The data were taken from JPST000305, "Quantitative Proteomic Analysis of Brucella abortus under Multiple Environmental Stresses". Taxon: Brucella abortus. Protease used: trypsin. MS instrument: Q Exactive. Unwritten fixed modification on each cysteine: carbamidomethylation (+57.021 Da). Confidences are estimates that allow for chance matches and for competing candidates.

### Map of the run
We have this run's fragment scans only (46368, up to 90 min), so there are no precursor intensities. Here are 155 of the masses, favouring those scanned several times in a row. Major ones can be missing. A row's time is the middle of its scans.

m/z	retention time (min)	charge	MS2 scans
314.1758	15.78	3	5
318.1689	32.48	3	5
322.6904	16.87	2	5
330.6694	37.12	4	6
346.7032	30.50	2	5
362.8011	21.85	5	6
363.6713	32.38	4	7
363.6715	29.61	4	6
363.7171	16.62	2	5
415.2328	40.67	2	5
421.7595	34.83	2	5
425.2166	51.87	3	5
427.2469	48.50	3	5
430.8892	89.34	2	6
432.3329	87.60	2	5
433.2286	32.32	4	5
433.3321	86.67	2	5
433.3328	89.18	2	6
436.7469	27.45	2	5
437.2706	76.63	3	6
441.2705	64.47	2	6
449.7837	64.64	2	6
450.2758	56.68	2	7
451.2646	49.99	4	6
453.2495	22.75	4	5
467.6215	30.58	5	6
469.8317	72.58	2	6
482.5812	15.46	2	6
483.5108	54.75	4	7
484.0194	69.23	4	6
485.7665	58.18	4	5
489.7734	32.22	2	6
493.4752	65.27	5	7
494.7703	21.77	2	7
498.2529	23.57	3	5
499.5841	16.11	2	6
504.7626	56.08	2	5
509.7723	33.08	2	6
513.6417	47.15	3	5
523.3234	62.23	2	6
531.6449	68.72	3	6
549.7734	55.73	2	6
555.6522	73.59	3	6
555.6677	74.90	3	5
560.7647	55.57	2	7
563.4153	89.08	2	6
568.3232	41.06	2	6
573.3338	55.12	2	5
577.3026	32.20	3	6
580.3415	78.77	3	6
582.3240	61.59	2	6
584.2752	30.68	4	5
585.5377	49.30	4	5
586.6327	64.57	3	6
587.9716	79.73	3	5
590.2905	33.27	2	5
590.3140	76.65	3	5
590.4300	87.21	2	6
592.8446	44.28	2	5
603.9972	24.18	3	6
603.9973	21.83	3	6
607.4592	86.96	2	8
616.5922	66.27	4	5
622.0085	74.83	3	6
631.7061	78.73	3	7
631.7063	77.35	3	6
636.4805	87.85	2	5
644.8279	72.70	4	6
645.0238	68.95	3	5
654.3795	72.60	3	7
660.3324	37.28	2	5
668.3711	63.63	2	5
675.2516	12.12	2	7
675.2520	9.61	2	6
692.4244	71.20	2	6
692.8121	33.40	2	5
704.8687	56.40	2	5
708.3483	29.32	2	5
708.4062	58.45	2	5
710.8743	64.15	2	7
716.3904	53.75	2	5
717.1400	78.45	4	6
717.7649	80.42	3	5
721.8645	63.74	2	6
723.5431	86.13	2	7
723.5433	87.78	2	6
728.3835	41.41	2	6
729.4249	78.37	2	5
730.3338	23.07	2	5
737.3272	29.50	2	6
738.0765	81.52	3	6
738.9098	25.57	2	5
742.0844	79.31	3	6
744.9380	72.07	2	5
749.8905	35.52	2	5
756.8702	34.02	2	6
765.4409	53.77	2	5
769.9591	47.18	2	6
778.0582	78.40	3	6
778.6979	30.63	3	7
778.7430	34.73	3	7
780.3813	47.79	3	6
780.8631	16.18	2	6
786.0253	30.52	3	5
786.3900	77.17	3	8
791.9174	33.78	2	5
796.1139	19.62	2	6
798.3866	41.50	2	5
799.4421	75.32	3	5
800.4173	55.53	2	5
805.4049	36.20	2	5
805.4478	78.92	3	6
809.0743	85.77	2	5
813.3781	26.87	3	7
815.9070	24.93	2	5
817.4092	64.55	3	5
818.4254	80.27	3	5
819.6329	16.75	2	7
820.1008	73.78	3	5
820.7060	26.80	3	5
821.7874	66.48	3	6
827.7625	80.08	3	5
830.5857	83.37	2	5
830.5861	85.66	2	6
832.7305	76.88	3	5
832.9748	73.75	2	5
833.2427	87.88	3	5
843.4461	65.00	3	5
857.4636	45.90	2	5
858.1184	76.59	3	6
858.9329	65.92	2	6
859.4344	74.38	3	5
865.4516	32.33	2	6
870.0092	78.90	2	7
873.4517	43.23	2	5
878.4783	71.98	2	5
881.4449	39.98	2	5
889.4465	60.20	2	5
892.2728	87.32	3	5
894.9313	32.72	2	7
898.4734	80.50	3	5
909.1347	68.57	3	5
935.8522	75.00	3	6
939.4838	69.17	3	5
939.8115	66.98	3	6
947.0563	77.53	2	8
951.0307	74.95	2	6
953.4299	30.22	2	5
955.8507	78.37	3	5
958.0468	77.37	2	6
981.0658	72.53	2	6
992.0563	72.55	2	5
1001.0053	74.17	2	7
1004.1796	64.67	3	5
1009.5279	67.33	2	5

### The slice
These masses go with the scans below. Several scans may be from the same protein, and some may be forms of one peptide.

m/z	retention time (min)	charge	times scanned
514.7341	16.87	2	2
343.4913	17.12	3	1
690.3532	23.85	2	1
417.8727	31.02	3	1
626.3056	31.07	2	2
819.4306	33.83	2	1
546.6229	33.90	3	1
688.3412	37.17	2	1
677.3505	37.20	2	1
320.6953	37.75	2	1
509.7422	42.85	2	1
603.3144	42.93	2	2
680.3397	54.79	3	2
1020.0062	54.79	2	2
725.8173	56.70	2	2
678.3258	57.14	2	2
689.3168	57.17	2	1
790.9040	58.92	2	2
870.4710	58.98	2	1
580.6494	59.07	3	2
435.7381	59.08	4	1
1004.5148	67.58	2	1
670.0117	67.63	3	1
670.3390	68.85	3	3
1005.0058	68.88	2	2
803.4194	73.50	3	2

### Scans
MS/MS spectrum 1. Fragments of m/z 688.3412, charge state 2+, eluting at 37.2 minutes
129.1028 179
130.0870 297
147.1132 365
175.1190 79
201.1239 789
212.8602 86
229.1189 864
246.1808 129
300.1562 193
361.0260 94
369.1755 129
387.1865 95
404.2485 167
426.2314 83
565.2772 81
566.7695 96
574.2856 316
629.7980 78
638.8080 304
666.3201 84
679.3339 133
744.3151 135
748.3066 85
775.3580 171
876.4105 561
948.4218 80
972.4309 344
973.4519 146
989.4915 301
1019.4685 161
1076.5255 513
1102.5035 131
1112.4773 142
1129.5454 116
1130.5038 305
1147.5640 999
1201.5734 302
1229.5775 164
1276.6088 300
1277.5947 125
Call: VEASITYADGTVK and a sodium ion in place of a proton (+21.982 Da), position not fixed by the fragments
How sure: 90%
Labelled peaks:
y1-H2O: 129.1028
y1-NH3: 130.0870
y1: 147.1132
a2: 201.1239
b2: 229.1189
y2: 246.1808
b3: 300.1562
b4-H2O: 369.1755
b4: 387.1865
y4: 404.2485
y11-H2O²⁺: 565.2772
y11²⁺: 574.2856
y12-H2O²⁺: 629.7980
y12²⁺: 638.8080
prec-H2O²⁺: 679.3339
y7: 775.3580
y8: 876.4105
b9: 972.4309
y9: 989.4915
y10: 1076.5255
a11: 1102.5035
y11-H2O: 1129.5454
b11: 1130.5038
y11: 1147.5640
a12: 1201.5734
b12: 1229.5775
y12: 1276.6088

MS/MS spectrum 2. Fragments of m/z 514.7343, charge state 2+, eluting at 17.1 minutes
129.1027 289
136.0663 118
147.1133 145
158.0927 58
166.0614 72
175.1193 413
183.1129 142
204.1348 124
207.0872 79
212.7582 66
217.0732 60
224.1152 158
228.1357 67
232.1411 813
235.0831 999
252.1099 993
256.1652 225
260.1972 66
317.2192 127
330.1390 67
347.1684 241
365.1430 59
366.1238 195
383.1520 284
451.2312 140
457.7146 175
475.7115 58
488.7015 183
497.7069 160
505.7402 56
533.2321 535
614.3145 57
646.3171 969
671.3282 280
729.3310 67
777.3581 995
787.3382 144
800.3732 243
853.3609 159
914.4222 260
Call: NHMLGEN(deam)GR
How sure: 99%
Labelled peaks:
y1-NH3: 158.0927
y1: 175.1193
a2: 224.1152
y2: 232.1411
b2-NH3: 235.0831
b2: 252.1099
y3-NH3: 330.1390
y3: 347.1684
b3-H2O: 365.1430
b3-NH3: 366.1238
b3: 383.1520
y8²⁺: 457.7146
y5: 533.2321
y6: 646.3171
y7: 777.3581
y8: 914.4222

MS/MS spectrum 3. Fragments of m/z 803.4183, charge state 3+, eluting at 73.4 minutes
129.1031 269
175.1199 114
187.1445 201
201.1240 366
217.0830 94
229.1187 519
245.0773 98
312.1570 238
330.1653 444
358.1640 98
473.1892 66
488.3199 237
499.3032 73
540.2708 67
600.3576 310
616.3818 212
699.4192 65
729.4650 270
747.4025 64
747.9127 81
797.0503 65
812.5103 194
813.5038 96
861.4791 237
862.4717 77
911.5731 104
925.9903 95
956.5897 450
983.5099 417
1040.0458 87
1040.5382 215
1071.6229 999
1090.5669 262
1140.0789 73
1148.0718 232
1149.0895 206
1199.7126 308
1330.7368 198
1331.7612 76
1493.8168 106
Call: IDTLDELDYMKN(deam)GGILQTVLR
How sure: 99%
Labelled peaks:
y1: 175.1199
a2: 201.1240
internal-DT: 217.0830
b2: 229.1187
internal-DE: 245.0773
b3-H2O: 312.1570
b3: 330.1653
internal-LDE: 358.1640
internal-DELD: 473.1892
y4: 488.3199
b5-H2O: 540.2708
y11²⁺: 600.3576
y5: 616.3818
y6: 729.4650
y13²⁺: 747.4025
y15²⁺: 861.4791
y16²⁺: 925.9903
y9: 956.5897
y17²⁺: 983.5099
y18²⁺: 1040.0458
y10: 1071.6229
y19²⁺: 1090.5669
y20²⁺: 1148.0718
y11: 1199.7126
y12: 1330.7368
y13: 1493.8168

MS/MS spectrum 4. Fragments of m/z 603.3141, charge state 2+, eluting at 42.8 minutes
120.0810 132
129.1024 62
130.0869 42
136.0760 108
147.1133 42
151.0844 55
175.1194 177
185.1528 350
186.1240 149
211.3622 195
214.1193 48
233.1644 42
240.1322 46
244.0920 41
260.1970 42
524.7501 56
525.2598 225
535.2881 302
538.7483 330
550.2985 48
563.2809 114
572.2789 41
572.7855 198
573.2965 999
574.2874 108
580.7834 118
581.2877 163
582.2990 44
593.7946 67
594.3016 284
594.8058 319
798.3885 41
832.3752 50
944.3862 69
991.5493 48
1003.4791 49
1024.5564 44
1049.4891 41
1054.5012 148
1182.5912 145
Call: no reliable match

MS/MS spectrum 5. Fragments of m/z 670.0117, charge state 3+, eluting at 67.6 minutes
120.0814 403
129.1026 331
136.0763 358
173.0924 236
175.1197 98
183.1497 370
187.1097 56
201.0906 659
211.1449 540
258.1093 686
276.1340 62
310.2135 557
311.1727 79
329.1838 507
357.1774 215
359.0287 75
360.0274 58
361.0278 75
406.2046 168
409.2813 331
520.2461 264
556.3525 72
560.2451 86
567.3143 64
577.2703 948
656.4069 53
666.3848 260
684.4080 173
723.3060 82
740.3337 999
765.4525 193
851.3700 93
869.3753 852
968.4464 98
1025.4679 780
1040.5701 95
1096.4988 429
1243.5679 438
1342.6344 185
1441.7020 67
Call: AEGVPLVVFAGVEYGNGSSR
How sure: 99%
Labelled peaks:
immonium F: 120.0814
immonium Y: 136.0763
a2: 173.0924
y1: 175.1197
internal-PL-CO: 183.1497
b2: 201.0906
internal-PL: 211.1449
b3: 258.1093
internal-FAG: 276.1340
internal-VPL: 310.2135
a4: 329.1838
b4: 357.1774
y4: 406.2046
internal-VPLV: 409.2813
y5: 520.2461
internal-PLVVF: 556.3525
y6-NH3: 560.2451
b6: 567.3143
y6: 577.2703
b7: 666.3848
y7-NH3: 723.3060
y7: 740.3337
b8: 765.4525
y8-H2O: 851.3700
y8: 869.3753
y9: 968.4464
y10: 1025.4679
b11: 1040.5701
y11: 1096.4988
y12: 1243.5679
y13: 1342.6344
y14: 1441.7020

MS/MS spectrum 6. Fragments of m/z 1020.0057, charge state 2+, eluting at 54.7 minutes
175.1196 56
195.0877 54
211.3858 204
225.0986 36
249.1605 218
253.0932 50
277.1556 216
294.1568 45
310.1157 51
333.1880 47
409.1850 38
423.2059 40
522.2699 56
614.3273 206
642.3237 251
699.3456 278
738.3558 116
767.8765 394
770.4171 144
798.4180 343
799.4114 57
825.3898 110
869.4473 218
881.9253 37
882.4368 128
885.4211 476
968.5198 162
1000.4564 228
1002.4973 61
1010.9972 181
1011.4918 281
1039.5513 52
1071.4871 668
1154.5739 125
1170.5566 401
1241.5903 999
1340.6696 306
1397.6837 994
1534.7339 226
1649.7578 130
Call: YLLDHGVAVADFNQYGTR
How sure: 99%
Labelled peaks:
y1: 175.1196
internal-HG: 195.0877
internal-DH-CO: 225.0986
a2: 249.1605
internal-DH: 253.0932
b2: 277.1556
internal-HGV: 294.1568
internal-DHG: 310.1157
y3: 333.1880
internal-DHGV: 409.1850
a5: 614.3273
b5: 642.3237
b6: 699.3456
y6: 738.3558
y14²⁺: 767.8765
a7: 770.4171
b7: 798.4180
y15²⁺: 825.3898
b8: 869.4473
y16²⁺: 881.9253
b16²⁺: 882.4368
y7: 885.4211
b9: 968.5198
y8: 1000.4564
prec-H2O²⁺: 1010.9972
prec-NH3²⁺: 1011.4918
b10: 1039.5513
y9: 1071.4871
b11: 1154.5739
y10: 1170.5566
y11: 1241.5903
y12: 1340.6696
y13: 1397.6837
y14: 1534.7339
y15: 1649.7578

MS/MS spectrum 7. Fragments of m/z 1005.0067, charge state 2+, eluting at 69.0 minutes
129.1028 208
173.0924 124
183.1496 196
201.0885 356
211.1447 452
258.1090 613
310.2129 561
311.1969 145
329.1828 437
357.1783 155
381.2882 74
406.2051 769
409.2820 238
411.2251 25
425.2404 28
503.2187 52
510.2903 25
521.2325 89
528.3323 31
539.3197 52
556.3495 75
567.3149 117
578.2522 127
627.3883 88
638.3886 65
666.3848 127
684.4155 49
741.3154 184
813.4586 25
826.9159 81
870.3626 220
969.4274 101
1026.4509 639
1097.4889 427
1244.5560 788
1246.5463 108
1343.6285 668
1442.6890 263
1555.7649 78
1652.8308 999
Relative to scan 5, the neutral mass is about 0.99 Da heavier. The peaks in common include that scan's b2, b3, b4, b6, b7 and y4. Moved by the same mass: that scan's y5 to 521.2325, y6 to 578.2522, y7 to 741.3154, y8 to 870.3626, y9 to 969.4274.
Call: AEGVPLVVFAGVEYGN(deam)GSSR
How sure: 99%
Labelled peaks:
a2: 173.0924
internal-PL-CO: 183.1496
b2: 201.0885
internal-PL: 211.1447
b3: 258.1090
internal-VPL: 310.2129
a4: 329.1828
b4: 357.1783
y4: 406.2051
internal-VPLV: 409.2820
y5-H2O: 503.2187
y5: 521.2325
a6: 539.3197
internal-PLVVF: 556.3495
b6: 567.3149
y6: 578.2522
internal-PLVVFA: 627.3883
a7: 638.3886
b7: 666.3848
y7: 741.3154
y16²⁺: 826.9159
y8: 870.3626
y9: 969.4274
y10: 1026.4509
y11: 1097.4889
y12: 1244.5560
y13: 1343.6285
y14: 1442.6890
y15: 1555.7649
y16: 1652.8308

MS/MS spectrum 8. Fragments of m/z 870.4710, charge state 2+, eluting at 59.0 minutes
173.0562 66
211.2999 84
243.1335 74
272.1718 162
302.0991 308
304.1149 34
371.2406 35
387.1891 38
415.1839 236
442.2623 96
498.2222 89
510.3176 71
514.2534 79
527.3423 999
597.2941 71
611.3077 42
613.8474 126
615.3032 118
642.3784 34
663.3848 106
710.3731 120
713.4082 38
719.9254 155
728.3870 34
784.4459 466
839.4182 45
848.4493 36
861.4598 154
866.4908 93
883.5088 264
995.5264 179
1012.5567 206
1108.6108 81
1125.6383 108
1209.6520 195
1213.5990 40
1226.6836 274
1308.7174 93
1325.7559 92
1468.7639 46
Call: GDEIVTIEGLADVRPR
How sure: 99%
Labelled peaks:
b2: 173.0562
internal-EI: 243.1335
y2: 272.1718
b3: 302.0991
a4: 387.1891
b4: 415.1839
y8²⁺: 442.2623
y4-NH3: 510.3176
b5: 514.2534
y4: 527.3423
b6-H2O: 597.2941
y11²⁺: 613.8474
b6: 615.3032
y12²⁺: 663.3848
b7-H2O: 710.3731
y6: 713.4082
y13²⁺: 719.9254
b7: 728.3870
y14²⁺: 784.4459
b8-H2O: 839.4182
prec-H2O²⁺: 861.4598
y8-NH3: 866.4908
y8: 883.5088
y9-NH3: 995.5264
y9: 1012.5567
y10-NH3: 1108.6108
y10: 1125.6383
y11-NH3: 1209.6520
b12: 1213.5990
y11: 1226.6836
y12-NH3: 1308.7174
y12: 1325.7559
b14: 1468.7639

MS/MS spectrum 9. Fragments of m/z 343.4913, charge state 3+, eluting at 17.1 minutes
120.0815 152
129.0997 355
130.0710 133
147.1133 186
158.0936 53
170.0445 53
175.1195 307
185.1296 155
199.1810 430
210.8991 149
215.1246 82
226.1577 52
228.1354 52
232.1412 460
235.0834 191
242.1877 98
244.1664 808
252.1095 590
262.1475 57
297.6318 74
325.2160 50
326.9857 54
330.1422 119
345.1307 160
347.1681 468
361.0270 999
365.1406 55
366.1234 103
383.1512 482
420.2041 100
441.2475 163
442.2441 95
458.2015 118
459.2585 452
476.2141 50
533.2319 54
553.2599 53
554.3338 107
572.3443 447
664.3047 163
The same neutral mass as scan 2, in a different charge state and at about the same time. The peaks in common include that scan's b2, b3, y1, y2, y3 and y5.
Call: NHMLGEN(deam)GR
How sure: 99%
Labelled peaks:
y1-NH3: 158.0936
y1: 175.1195
y2: 232.1412
b2-NH3: 235.0834
b2: 252.1095
y3-NH3: 330.1422
y3: 347.1681
b3-H2O: 365.1406
b3-NH3: 366.1234
b3: 383.1512
y4-H2O: 458.2015
y4: 476.2141
y5: 533.2319
b5: 553.2599

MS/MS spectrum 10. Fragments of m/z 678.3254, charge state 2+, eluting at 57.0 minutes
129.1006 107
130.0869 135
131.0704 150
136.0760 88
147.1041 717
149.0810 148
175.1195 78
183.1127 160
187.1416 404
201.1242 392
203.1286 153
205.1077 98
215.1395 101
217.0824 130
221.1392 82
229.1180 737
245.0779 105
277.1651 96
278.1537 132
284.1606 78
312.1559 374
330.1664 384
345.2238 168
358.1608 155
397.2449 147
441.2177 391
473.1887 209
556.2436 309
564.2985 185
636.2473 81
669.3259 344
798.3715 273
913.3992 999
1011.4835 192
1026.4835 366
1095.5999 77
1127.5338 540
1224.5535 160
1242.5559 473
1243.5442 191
Compared with scan 3, this peptide measures about 1052.60 Da lighter. Shared peaks include scan 3's b2 and b3. Moved by the same mass: scan 3's y13 to 441.2177 (y3 here).
Call: IDTLDELDYMK
How sure: 99%
Labelled peaks:
y1-NH3: 130.0869
immonium Y: 136.0760
a2: 201.1242
internal-TL: 215.1395
internal-DT: 217.0824
b2: 229.1180
internal-DE: 245.0779
y2: 278.1537
b3-H2O: 312.1559
b3: 330.1664
internal-LDE: 358.1608
y3: 441.2177
internal-DELD: 473.1887
y4: 556.2436
y5: 669.3259
y6: 798.3715
y7: 913.3992
y8: 1026.4835
y9: 1127.5338
y10-H2O: 1224.5535
y10: 1242.5559

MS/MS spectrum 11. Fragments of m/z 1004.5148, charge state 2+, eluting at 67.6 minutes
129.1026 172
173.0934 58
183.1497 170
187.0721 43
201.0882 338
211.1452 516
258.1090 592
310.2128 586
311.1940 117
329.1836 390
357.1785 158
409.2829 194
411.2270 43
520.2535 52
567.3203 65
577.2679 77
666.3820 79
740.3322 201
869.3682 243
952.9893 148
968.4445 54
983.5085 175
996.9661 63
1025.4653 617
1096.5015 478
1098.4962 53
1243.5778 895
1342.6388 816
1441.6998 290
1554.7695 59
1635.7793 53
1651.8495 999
Same neutral mass as scan 5, in a different charge state and at about the same time. Shared peaks include scan 5's y7, y8, y9, y10, y11, y12, y13 and y14.
Call: AEGVPLVVFAGVEYGNGSSR
How sure: 99%
Labelled peaks:
a2: 173.0934
internal-PL-CO: 183.1497
internal-EG: 187.0721
b2: 201.0882
internal-PL: 211.1452
b3: 258.1090
internal-VPL: 310.2128
a4: 329.1836
b4: 357.1785
internal-VPLV: 409.2829
y5: 520.2535
b6: 567.3203
y6: 577.2679
b7: 666.3820
y7: 740.3322
y8: 869.3682
y9: 968.4445
y10: 1025.4653
y11: 1096.5015
y12: 1243.5778
y13: 1342.6388
y14: 1441.6998
y15: 1554.7695
y16: 1651.8495

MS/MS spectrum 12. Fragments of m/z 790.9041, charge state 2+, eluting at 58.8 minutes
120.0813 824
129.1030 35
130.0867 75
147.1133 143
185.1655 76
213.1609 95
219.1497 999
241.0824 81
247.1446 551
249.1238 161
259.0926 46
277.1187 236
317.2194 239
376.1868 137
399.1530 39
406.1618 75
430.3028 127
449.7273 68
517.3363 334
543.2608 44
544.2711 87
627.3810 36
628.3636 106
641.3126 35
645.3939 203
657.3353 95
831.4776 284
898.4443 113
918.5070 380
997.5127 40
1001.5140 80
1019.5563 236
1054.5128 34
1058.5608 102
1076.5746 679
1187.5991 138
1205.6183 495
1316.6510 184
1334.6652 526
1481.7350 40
Call: VFEEGTSWQSLGLK
How sure: 99%
Labelled peaks:
immonium F: 120.0813
y1-H2O: 129.1030
y1-NH3: 130.0867
y1: 147.1133
a2: 219.1497
internal-EE-H2O: 241.0824
b2: 247.1446
internal-FE-CO: 249.1238
internal-EE: 259.0926
internal-FE: 277.1187
y3: 317.2194
b3: 376.1868
internal-FEE: 406.1618
y4: 430.3028
y5: 517.3363
y6-H2O: 627.3810
y6-NH3: 628.3636
y6: 645.3939
y7: 831.4776
y8: 918.5070
y9: 1019.5563
y10-H2O: 1058.5608
y10: 1076.5746
y11-H2O: 1187.5991
y11: 1205.6183
y12-H2O: 1316.6510
y12: 1334.6652
y13: 1481.7350

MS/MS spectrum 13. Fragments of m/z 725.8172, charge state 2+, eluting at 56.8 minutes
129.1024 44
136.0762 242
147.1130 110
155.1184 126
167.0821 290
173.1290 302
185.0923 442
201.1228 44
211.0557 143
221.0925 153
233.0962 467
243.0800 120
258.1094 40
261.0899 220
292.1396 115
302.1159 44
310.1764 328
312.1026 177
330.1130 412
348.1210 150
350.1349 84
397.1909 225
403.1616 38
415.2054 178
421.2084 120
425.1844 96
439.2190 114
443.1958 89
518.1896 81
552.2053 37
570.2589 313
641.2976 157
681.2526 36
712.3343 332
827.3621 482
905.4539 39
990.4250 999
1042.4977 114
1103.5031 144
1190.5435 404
Call: EMSIYDAAMEYK
How sure: 99%
Labelled peaks:
y1-H2O: 129.1024
immonium Y: 136.0762
y1: 147.1130
internal-SI-CO: 173.1290
internal-SI: 201.1228
a2: 233.0962
b2-H2O: 243.0800
internal-DAA: 258.1094
b2: 261.0899
y2: 310.1764
b3-H2O: 330.1130
b3: 348.1210
internal-YDA: 350.1349
internal-AAME: 403.1616
y3-H2O: 421.2084
y3: 439.2190
b4-H2O: 443.1958
y4: 570.2589
y5: 641.2976
y6: 712.3343
y7: 827.3621
y8: 990.4250
y9: 1103.5031
y10: 1190.5435

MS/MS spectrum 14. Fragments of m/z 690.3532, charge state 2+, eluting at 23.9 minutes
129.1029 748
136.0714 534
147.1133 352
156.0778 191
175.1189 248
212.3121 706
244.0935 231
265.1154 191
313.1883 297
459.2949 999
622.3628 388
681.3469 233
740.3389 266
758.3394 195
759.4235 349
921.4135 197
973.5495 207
Call: EGGYTIHYPSKK
How sure: 99%
Labelled peaks:
y1-H2O: 129.1029
y1: 147.1133
b3: 244.0935
internal-PSK: 313.1883
y4: 459.2949
y5: 622.3628
prec-H2O²⁺: 681.3469
b7-H2O: 740.3389
y6: 759.4235
b8: 921.4135
y8: 973.5495

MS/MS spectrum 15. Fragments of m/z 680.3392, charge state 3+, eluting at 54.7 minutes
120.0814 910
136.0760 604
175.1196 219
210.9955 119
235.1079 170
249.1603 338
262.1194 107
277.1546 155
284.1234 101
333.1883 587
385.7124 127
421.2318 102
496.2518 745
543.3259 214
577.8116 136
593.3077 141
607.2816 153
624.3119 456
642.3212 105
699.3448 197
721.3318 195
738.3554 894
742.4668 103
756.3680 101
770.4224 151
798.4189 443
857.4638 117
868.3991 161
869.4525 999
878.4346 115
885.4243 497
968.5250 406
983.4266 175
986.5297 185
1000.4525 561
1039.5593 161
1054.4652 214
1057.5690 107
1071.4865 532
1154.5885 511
The same neutral mass as scan 6, in a different charge state and at about the same time. The peaks in common include that scan's b10, b11, y1, y3, y6, y7, y8 and y9.
Call: YLLDHGVAVADFNQYGTR
How sure: 99%
Labelled peaks:
immonium F: 120.0814
immonium Y: 136.0760
y1: 175.1196
a2: 249.1603
internal-FN: 262.1194
b2: 277.1546
y3: 333.1883
y4: 496.2518
y5-NH3: 607.2816
y5: 624.3119
b5: 642.3212
b6: 699.3448
y6-NH3: 721.3318
y6: 738.3554
a7: 770.4224
b7: 798.4189
y7-NH3: 868.3991
b8: 869.4525
y7: 885.4243
b9: 968.5250
y8-NH3: 983.4266
y8: 1000.4525
b10: 1039.5593
y9-NH3: 1054.4652
y9: 1071.4865
b11: 1154.5885

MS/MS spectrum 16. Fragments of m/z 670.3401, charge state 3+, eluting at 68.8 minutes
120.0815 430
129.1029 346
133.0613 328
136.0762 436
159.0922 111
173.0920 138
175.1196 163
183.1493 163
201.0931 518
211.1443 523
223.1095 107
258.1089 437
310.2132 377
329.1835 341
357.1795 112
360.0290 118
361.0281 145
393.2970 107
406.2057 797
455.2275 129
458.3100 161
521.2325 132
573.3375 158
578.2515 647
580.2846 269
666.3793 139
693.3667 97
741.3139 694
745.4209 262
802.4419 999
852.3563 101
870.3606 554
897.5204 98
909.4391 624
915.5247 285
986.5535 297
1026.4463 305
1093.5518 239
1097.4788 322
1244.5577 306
The same neutral mass as scan 7, at another charge and at about the same time. The peaks in common include scan 7's y4, y5, y6, y7, y8, y10, y11 and y12.
Call: AEGVPLVVFAGVEYGN(deam)GSSR
How sure: 99%
Labelled peaks:
immonium F: 120.0815
immonium Y: 136.0762
a2: 173.0920
y1: 175.1196
internal-PL-CO: 183.1493
internal-PL: 211.1443
b3: 258.1089
internal-VPL: 310.2132
a4: 329.1835
b4: 357.1795
y4: 406.2057
y5: 521.2325
y6: 578.2515
b7: 666.3793
y7: 741.3139
y8-H2O: 852.3563
y8: 870.3606
y10: 1026.4463
y11: 1097.4788
y12: 1244.5577

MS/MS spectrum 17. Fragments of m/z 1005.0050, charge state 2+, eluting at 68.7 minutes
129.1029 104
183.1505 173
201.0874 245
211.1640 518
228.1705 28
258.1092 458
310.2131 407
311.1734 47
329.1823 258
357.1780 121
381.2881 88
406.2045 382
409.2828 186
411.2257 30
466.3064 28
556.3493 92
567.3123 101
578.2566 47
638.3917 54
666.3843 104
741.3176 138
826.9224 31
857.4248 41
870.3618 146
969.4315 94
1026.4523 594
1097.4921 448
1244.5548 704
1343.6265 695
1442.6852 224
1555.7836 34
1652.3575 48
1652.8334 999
The same neutral mass as scan 16, in a different charge state and at about the same time. The peaks in common include scan 16's b7, y4, y6, y7, y8, y10, y11 and y12.
Call: AEGVPLVVFAGVEYGN(deam)GSSR
How sure: 98%
Labelled peaks:
b2: 201.0874
b3: 258.1092
internal-VPL: 310.2131
a4: 329.1823
b4: 357.1780
y4: 406.2045
internal-VPLV: 409.2828
internal-PLVVF: 556.3493
b6: 567.3123
y6: 578.2566
a7: 638.3917
b7: 666.3843
y7: 741.3176
y16²⁺: 826.9224
y8: 870.3618
y9: 969.4315
y10: 1026.4523
y11: 1097.4921
y12: 1244.5548
y13: 1343.6265
y14: 1442.6852
y15: 1555.7836
y16: 1652.8334

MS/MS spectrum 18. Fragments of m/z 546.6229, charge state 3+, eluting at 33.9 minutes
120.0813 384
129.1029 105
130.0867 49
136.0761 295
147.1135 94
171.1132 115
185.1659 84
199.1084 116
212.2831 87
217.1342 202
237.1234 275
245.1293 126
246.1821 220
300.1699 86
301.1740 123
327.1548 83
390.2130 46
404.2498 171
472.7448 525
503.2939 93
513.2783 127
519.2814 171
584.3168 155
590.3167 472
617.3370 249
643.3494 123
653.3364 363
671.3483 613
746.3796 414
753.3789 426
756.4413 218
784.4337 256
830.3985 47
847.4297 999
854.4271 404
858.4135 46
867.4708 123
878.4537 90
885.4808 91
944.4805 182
Against scan 1, the neutral mass is about 262.18 Da heavier. The peaks in common include that scan's y1, y2 and y4.
Call: QRVEASITYADGTVK
How sure: 99%
Labelled peaks:
y1-H2O: 129.1029
y1-NH3: 130.0867
immonium Y: 136.0761
y1: 147.1135
y2: 246.1821
y4: 404.2498
b4: 513.2783
y5: 519.2814
b5: 584.3168
y6: 590.3167
a6: 643.3494
b6-H2O: 653.3364
b6: 671.3483
b14²⁺: 746.3796
y7: 753.3789
a7: 756.4413
b7: 784.4337
y8: 854.4271
b8-H2O: 867.4708
b8: 885.4808

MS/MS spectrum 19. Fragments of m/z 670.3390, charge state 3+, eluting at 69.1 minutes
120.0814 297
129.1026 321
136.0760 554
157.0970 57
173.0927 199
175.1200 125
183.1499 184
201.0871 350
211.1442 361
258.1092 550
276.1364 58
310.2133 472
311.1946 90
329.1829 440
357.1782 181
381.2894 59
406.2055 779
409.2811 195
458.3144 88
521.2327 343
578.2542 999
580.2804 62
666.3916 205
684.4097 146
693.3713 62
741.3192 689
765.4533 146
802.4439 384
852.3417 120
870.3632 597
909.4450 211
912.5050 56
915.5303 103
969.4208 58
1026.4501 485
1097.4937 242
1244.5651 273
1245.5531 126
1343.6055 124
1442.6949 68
Same neutral mass as scan 17, in a different charge state and at about the same time. The peaks in common include that scan's y6, y7, y8, y9, y10, y11, y12 and y14.
Call: AEGVPLVVFAGVEYGN(deam)GSSR
How sure: 99%
Labelled peaks:
immonium F: 120.0814
internal-GV-CO: 129.1026
immonium Y: 136.0760
internal-GV: 157.0970
a2: 173.0927
y1: 175.1200
internal-PL-CO: 183.1499
b2: 201.0871
internal-PL: 211.1442
b3: 258.1092
internal-FAG: 276.1364
internal-VPL: 310.2133
a4: 329.1829
b4: 357.1782
y4: 406.2055
internal-VPLV: 409.2811
y5: 521.2327
y6: 578.2542
b7: 666.3916
y7: 741.3192
b8: 765.4533
y8-H2O: 852.3417
y8: 870.3632
y9: 969.4208
y10: 1026.4501
y11: 1097.4937
y12: 1244.5651
y14: 1442.6949

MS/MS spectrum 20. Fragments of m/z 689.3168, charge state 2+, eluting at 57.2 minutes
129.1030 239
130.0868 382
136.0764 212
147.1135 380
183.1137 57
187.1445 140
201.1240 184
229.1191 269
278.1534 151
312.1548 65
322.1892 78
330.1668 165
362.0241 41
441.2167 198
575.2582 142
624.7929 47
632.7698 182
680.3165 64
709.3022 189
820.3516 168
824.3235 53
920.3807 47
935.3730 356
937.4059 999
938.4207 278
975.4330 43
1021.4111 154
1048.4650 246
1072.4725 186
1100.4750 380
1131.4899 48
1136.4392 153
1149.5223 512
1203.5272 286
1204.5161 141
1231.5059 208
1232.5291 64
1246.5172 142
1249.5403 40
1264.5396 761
Relative to scan 10, this peptide measures about 21.98 Da heavier. Recurring here: that scan's b2, b3, y2 and y3. Moved by the same mass: that scan's y6 to 820.3516, y7 to 935.3730, y8 to 1048.4650, y9 to 1149.5223, y10 to 1264.5396.
Call: IDTLDELDYMK with a sodium ion in place of a proton (+21.982 Da); the site is not settled
How sure: 90%
Labelled peaks:
y1-H2O: 129.1030
y1-NH3: 130.0868
immonium Y: 136.0764
y1: 147.1135
a2: 201.1240
b2: 229.1191
y2: 278.1534
b3-H2O: 312.1548
b3: 330.1668
y3: 441.2167
y9²⁺: 575.2582
y10²⁺: 632.7698
prec-H2O²⁺: 680.3165
b6: 709.3022
y6: 820.3516
y7: 935.3730
b8: 937.4059
y8: 1048.4650
b9: 1100.4750
y9-H2O: 1131.4899
y9: 1149.5223
a10: 1203.5272
b10: 1231.5059
y10-H2O: 1246.5172
y10: 1264.5396

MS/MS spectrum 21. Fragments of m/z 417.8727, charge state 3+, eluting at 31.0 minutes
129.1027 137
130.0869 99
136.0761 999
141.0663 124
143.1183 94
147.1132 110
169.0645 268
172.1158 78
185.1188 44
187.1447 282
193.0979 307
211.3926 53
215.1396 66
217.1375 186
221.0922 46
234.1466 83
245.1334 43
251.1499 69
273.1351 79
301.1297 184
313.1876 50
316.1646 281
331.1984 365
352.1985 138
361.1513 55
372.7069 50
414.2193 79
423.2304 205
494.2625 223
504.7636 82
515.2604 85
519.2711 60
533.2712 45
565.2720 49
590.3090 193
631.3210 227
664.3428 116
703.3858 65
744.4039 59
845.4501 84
Relative to scan 14, this peptide measures about 128.10 Da lighter. The peaks in common include scan 14's y1. Moved by the same mass: that scan's y4 to 331.1984 (y3 here), y5 to 494.2625 (y4 here), y6 to 631.3210 (y5 here), y8 to 845.4501 (y7 here).
Call: EGGYTIHYPSK
How sure: 99%
Labelled peaks:
y1-H2O: 129.1027
y1-NH3: 130.0869
immonium Y: 136.0761
y1: 147.1132
internal-TI-CO: 187.1447
internal-GY-CO: 193.0979
internal-TI: 215.1396
internal-GY: 221.0922
y2: 234.1466
internal-IH: 251.1499
internal-HY-CO: 273.1351
internal-HY: 301.1297
y3-H2O: 313.1876
y5²⁺: 316.1646
y3: 331.1984
internal-TIH: 352.1985
y6²⁺: 372.7069
y7²⁺: 423.2304
y4: 494.2625
y8²⁺: 504.7636
internal-YTIH: 515.2604
y9²⁺: 533.2712
y5: 631.3210
y6: 744.4039
y7: 845.4501

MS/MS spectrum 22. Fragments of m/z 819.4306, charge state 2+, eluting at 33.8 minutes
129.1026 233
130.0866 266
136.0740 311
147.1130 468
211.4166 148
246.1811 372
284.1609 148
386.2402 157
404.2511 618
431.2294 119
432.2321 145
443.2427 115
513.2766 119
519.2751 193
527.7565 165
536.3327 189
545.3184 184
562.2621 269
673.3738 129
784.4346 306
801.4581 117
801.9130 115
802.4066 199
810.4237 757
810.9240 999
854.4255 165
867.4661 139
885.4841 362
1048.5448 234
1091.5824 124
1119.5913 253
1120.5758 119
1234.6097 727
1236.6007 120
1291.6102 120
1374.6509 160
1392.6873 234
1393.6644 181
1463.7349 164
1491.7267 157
Same neutral mass as scan 18, at another charge and at about the same time. Shared peaks include that scan's b4, b7, b8, y1, y2, y4, y5 and y8.
Call: QRVEASITYADGTVK
How sure: 98%
Labelled peaks:
y1-H2O: 129.1026
y1-NH3: 130.0866
immonium Y: 136.0740
y1: 147.1130
y2: 246.1811
y4-H2O: 386.2402
y4: 404.2511
b8²⁺: 443.2427
b4: 513.2766
y5: 519.2751
b7: 784.4346
prec-H2O²⁺: 810.4237
prec-NH3²⁺: 810.9240
y8: 854.4255
b8-H2O: 867.4661
b8: 885.4841
b9: 1048.5448
a10: 1091.5824
b10: 1119.5913
b11: 1234.6097
y12-H2O: 1236.6007
b12: 1291.6102
b13-H2O: 1374.6509
b13: 1392.6873
b14: 1491.7267

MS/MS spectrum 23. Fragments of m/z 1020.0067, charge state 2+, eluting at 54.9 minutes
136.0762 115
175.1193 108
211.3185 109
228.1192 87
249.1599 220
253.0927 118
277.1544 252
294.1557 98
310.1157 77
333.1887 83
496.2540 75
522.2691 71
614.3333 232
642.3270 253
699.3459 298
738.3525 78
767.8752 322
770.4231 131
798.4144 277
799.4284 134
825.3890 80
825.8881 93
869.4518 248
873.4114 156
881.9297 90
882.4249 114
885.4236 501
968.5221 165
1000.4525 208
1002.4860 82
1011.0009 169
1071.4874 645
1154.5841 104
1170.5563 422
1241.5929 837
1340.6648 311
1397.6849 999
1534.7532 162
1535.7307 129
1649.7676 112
Same precursor as scan 6 and at about the same time. Shared peaks include scan 6's y11, y12, y13, y14, y14²⁺, y15, y15²⁺ and y16²⁺.
Call: YLLDHGVAVADFNQYGTR
How sure: 99%
Labelled peaks:
immonium Y: 136.0762
y1: 175.1193
a2: 249.1599
internal-DH: 253.0927
b2: 277.1544
internal-HGV: 294.1557
internal-DHG: 310.1157
y3: 333.1887
y4: 496.2540
a5: 614.3333
b5: 642.3270
b6: 699.3459
y6: 738.3525
y14²⁺: 767.8752
a7: 770.4231
b7: 798.4144
y15²⁺: 825.3890
y15²⁺ 13C: 825.8881
b8: 869.4518
b16-H2O²⁺: 873.4114
y16²⁺: 881.9297
b16²⁺: 882.4249
y7: 885.4236
b9: 968.5221
y8: 1000.4525
prec-H2O²⁺: 1011.0009
y9: 1071.4874
b11: 1154.5841
y10: 1170.5563
y11: 1241.5929
y12: 1340.6648
y13: 1397.6849
y14: 1534.7532
y15: 1649.7676

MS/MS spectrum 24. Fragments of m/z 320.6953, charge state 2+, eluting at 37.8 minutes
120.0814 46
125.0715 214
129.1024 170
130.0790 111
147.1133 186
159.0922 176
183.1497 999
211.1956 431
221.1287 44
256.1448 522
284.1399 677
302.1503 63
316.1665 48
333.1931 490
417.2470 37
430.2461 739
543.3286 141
Call: no confident match

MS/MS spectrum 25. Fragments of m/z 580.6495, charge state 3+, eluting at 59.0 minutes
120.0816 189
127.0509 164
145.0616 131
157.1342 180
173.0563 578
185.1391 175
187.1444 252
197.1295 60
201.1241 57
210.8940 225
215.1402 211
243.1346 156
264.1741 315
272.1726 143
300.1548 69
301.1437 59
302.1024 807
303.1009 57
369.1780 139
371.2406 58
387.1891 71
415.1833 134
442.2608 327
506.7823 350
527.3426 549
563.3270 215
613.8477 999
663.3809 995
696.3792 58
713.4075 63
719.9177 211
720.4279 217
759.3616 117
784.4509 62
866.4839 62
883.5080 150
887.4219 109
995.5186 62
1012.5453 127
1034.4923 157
Same neutral mass as scan 8, at another charge and at about the same time. Recurring here: that scan's y6, y8, y8²⁺, y9, y11²⁺, y12²⁺, y13²⁺ and y14²⁺.
Call: GDEIVTIEGLADVRPR
How sure: 99%
Labelled peaks:
a2: 145.0616
b2: 173.0563
internal-TI-CO: 187.1444
internal-TI-H2O: 197.1295
internal-VT: 201.1241
internal-TI: 215.1402
internal-EI: 243.1346
y4²⁺: 264.1741
y2: 272.1726
internal-IEG: 300.1548
b3: 302.1024
a4: 387.1891
b4: 415.1833
y8²⁺: 442.2608
y9²⁺: 506.7823
y4: 527.3426
y10²⁺: 563.3270
y11²⁺: 613.8477
y12²⁺: 663.3809
y6-NH3: 696.3792
y6: 713.4075
y13²⁺: 719.9177
y14²⁺: 784.4509
y8-NH3: 866.4839
y8: 883.5080
y9-NH3: 995.5186
y9: 1012.5453

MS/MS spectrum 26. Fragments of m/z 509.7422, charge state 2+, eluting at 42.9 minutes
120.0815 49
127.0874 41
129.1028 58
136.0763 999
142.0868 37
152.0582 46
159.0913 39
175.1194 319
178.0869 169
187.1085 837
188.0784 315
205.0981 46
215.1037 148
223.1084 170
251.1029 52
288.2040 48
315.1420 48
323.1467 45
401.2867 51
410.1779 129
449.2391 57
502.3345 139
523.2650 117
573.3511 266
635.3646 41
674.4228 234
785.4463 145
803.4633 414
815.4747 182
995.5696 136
Call: no confident match

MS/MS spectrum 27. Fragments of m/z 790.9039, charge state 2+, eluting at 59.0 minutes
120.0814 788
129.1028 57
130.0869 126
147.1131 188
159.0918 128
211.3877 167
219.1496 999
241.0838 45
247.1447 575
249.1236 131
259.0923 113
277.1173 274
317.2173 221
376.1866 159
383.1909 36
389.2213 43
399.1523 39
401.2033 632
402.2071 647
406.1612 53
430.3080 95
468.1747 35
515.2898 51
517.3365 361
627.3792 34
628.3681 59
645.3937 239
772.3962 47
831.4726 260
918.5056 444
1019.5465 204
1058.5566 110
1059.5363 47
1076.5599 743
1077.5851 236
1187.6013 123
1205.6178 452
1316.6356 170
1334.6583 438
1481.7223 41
The same precursor as scan 12 and at about the same time. Shared peaks include scan 12's y5, y6, y7, y8, y9, y11, y12 and y13.
Call: VFEEGTSWQSLGLK
How sure: 99%
Labelled peaks:
immonium F: 120.0814
y1-H2O: 129.1028
y1-NH3: 130.0869
y1: 147.1131
immonium W: 159.0918
a2: 219.1496
internal-EE-H2O: 241.0838
b2: 247.1447
internal-FE-CO: 249.1236
internal-EE: 259.0923
internal-FE: 277.1173
y3: 317.2173
b3: 376.1866
internal-FEE: 406.1612
y5: 517.3365
y6-H2O: 627.3792
y6-NH3: 628.3681
y6: 645.3937
y7: 831.4726
y8: 918.5056
y9: 1019.5465
y10-H2O: 1058.5566
y11-H2O: 1187.6013
y11: 1205.6178
y12: 1334.6583
y13: 1481.7223

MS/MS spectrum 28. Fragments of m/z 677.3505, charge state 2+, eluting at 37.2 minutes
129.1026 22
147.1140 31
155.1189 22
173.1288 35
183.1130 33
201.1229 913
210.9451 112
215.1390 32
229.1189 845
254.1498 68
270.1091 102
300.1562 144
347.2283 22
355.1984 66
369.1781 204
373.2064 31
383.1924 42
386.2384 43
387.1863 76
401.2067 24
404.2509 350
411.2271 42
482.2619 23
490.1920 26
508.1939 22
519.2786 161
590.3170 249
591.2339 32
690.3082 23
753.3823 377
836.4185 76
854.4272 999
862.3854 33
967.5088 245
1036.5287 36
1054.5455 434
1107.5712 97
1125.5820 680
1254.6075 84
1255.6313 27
Compared with scan 1, this peptide measures about 21.98 Da lighter. Shared peaks include scan 1's b2, b3, b4, y1 and y4. Moved by the same mass: scan 1's y7 to 753.3823, y8 to 854.4272, y9 to 967.5088, y10 to 1054.5455, y11 to 1125.5820.
Call: VEASITYADGTVK
How sure: 99%
Labelled peaks:
y1-H2O: 129.1026
y1: 147.1140
a2: 201.1229
internal-IT: 215.1390
b2: 229.1189
b3: 300.1562
y3: 347.2283
b4-H2O: 369.1781
internal-ASIT: 373.2064
y4-H2O: 386.2384
b4: 387.1863
internal-EASI: 401.2067
y4: 404.2509
b5-H2O: 482.2619
y5: 519.2786
y6: 590.3170
y7: 753.3823
y8-H2O: 836.4185
y8: 854.4272
y9: 967.5088
y10-H2O: 1036.5287
y10: 1054.5455
y11-H2O: 1107.5712
y11: 1125.5820

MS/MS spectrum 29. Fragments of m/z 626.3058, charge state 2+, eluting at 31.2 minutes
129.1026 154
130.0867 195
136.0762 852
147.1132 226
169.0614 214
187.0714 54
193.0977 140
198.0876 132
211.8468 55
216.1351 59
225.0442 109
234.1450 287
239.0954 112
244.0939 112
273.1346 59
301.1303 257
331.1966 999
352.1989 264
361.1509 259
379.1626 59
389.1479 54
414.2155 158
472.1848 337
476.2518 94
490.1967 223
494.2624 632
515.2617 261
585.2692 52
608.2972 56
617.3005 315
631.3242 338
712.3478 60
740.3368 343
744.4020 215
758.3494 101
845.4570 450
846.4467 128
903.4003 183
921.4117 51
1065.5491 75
The same neutral mass as scan 21, in a different charge state and at about the same time. Shared peaks include that scan's y1, y2, y3, y4, y5, y6 and y7.
Call: EGGYTIHYPSK
How sure: 99%
Labelled peaks:
y1-H2O: 129.1026
y1-NH3: 130.0867
immonium Y: 136.0762
y1: 147.1132
b2-H2O: 169.0614
b2: 187.0714
y2-H2O: 216.1351
y2: 234.1450
b3: 244.0939
internal-HY-CO: 273.1346
internal-HY: 301.1303
y3: 331.1966
internal-TIH: 352.1989
internal-GGYT: 379.1626
b4-H2O: 389.1479
internal-IHY: 414.2155
y4-H2O: 476.2518
b5-H2O: 490.1967
y4: 494.2624
internal-YTIH: 515.2617
prec-H2O²⁺: 617.3005
y5: 631.3242
b7-H2O: 740.3368
y6: 744.4020
b7: 758.3494
y7: 845.4570
b8-H2O: 903.4003
b8: 921.4117
y9: 1065.5491

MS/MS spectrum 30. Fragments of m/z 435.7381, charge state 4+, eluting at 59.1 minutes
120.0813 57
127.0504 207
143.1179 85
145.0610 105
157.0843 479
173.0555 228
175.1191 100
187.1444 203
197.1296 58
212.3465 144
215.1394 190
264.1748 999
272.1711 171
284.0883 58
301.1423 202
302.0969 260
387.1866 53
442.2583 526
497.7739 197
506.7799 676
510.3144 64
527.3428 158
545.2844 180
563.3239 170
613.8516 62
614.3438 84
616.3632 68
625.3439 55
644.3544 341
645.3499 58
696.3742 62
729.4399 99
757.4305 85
Same neutral mass as scan 25, in a different charge state and at about the same time. Recurring here: scan 25's b3, y2, y4, y4²⁺, y8²⁺, y9²⁺, y10²⁺ and y11²⁺.
Call: GDEIVTIEGLADVRPR
How sure: 99%
Labelled peaks:
a2: 145.0610
b2: 173.0555
y1: 175.1191
internal-TI-CO: 187.1444
internal-TI-H2O: 197.1296
internal-TI: 215.1394
y4²⁺: 264.1748
y2: 272.1711
b3-H2O: 284.0883
b3: 302.0969
y8²⁺: 442.2583
y9-H2O²⁺: 497.7739
y9²⁺: 506.7799
y4-NH3: 510.3144
y4: 527.3428
y10²⁺: 563.3239
y11²⁺: 613.8516
y5-NH3: 625.3439
y6-NH3: 696.3742

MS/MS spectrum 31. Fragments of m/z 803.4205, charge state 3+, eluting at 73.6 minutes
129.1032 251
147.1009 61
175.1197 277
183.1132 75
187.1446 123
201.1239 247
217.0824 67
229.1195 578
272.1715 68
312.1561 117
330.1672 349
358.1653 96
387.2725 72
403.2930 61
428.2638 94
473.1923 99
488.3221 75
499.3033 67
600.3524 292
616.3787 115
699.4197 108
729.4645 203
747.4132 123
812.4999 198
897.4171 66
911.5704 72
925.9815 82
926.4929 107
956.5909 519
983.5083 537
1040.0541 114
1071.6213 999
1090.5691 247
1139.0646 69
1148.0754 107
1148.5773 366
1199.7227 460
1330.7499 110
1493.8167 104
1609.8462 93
The same precursor as scan 3 and at about the same time. The peaks in common include that scan's y12, y13, y13²⁺, y16²⁺, y17²⁺, y18²⁺, y19²⁺ and y20²⁺.
Call: IDTLDELDYMKN(deam)GGILQTVLR
How sure: 99%
Labelled peaks:
y1: 175.1197
a2: 201.1239
internal-DT: 217.0824
b2: 229.1195
b3-H2O: 312.1561
b3: 330.1672
y3: 387.2725
internal-DELD: 473.1923
y4: 488.3221
y11²⁺: 600.3524
y5: 616.3787
y6: 729.4645
y13²⁺: 747.4132
b8-H2O: 897.4171
y16²⁺: 925.9815
y9: 956.5909
y17²⁺: 983.5083
y18²⁺: 1040.0541
y10: 1071.6213
y19²⁺: 1090.5691
y20-H2O²⁺: 1139.0646
y20²⁺: 1148.0754
y11: 1199.7227
y12: 1330.7499
y13: 1493.8167

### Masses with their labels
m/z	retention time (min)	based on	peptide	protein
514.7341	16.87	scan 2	NHMLGEN(deam)GR	acnA
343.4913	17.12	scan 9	NHMLGEN(deam)GR	acnA
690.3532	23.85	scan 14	EGGYTIHYPSKK	acnA
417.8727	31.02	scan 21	EGGYTIHYPSK	acnA
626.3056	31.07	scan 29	EGGYTIHYPSK	acnA
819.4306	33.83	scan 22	QRVEASITYADGTVK	acnA
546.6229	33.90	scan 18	QRVEASITYADGTVK	acnA
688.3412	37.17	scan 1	VEASITYADGTVK and a sodium ion in place of a proton (+21.982 Da), position not fixed by the fragments	acnA
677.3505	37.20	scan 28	VEASITYADGTVK	acnA
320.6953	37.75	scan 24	unknown	-
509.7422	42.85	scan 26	unknown	-
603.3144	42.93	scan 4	unknown	-
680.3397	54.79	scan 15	YLLDHGVAVADFNQYGTR	acnA
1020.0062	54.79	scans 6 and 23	YLLDHGVAVADFNQYGTR	acnA
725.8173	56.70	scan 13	EMSIYDAAMEYK	acnA
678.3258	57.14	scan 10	IDTLDELDYMK	acnA
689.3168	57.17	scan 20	IDTLDELDYMK with a sodium ion in place of a proton (+21.982 Da) (unlocalised)	acnA
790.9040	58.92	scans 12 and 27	VFEEGTSWQSLGLK	acnA
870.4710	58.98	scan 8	GDEIVTIEGLADVRPR	acnA
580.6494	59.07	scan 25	GDEIVTIEGLADVRPR	acnA
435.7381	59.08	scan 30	GDEIVTIEGLADVRPR	acnA
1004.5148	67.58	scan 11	AEGVPLVVFAGVEYGNGSSR	acnA
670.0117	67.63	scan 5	AEGVPLVVFAGVEYGNGSSR	acnA
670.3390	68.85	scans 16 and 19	AEGVPLVVFAGVEYGN(deam)GSSR	acnA
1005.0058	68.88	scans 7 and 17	AEGVPLVVFAGVEYGN(deam)GSSR	acnA
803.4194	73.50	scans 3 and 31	IDTLDELDYMKN(deam)GGILQTVLR	acnA

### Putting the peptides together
- Scans 1, 2, 3, 5, 6, 7, 8, 9, 10, 11, 12, 13, 14, 15, 16, 17, 18, 19, 20, 21, 22, 23, 25, 27, 28, 29, 30 and 31: 12 peptides of Aconitate hydratase (acnA, Q57FS8). These scans cover residues 694-711, 730-782, 819-863 and 871-891 of its 895 residues.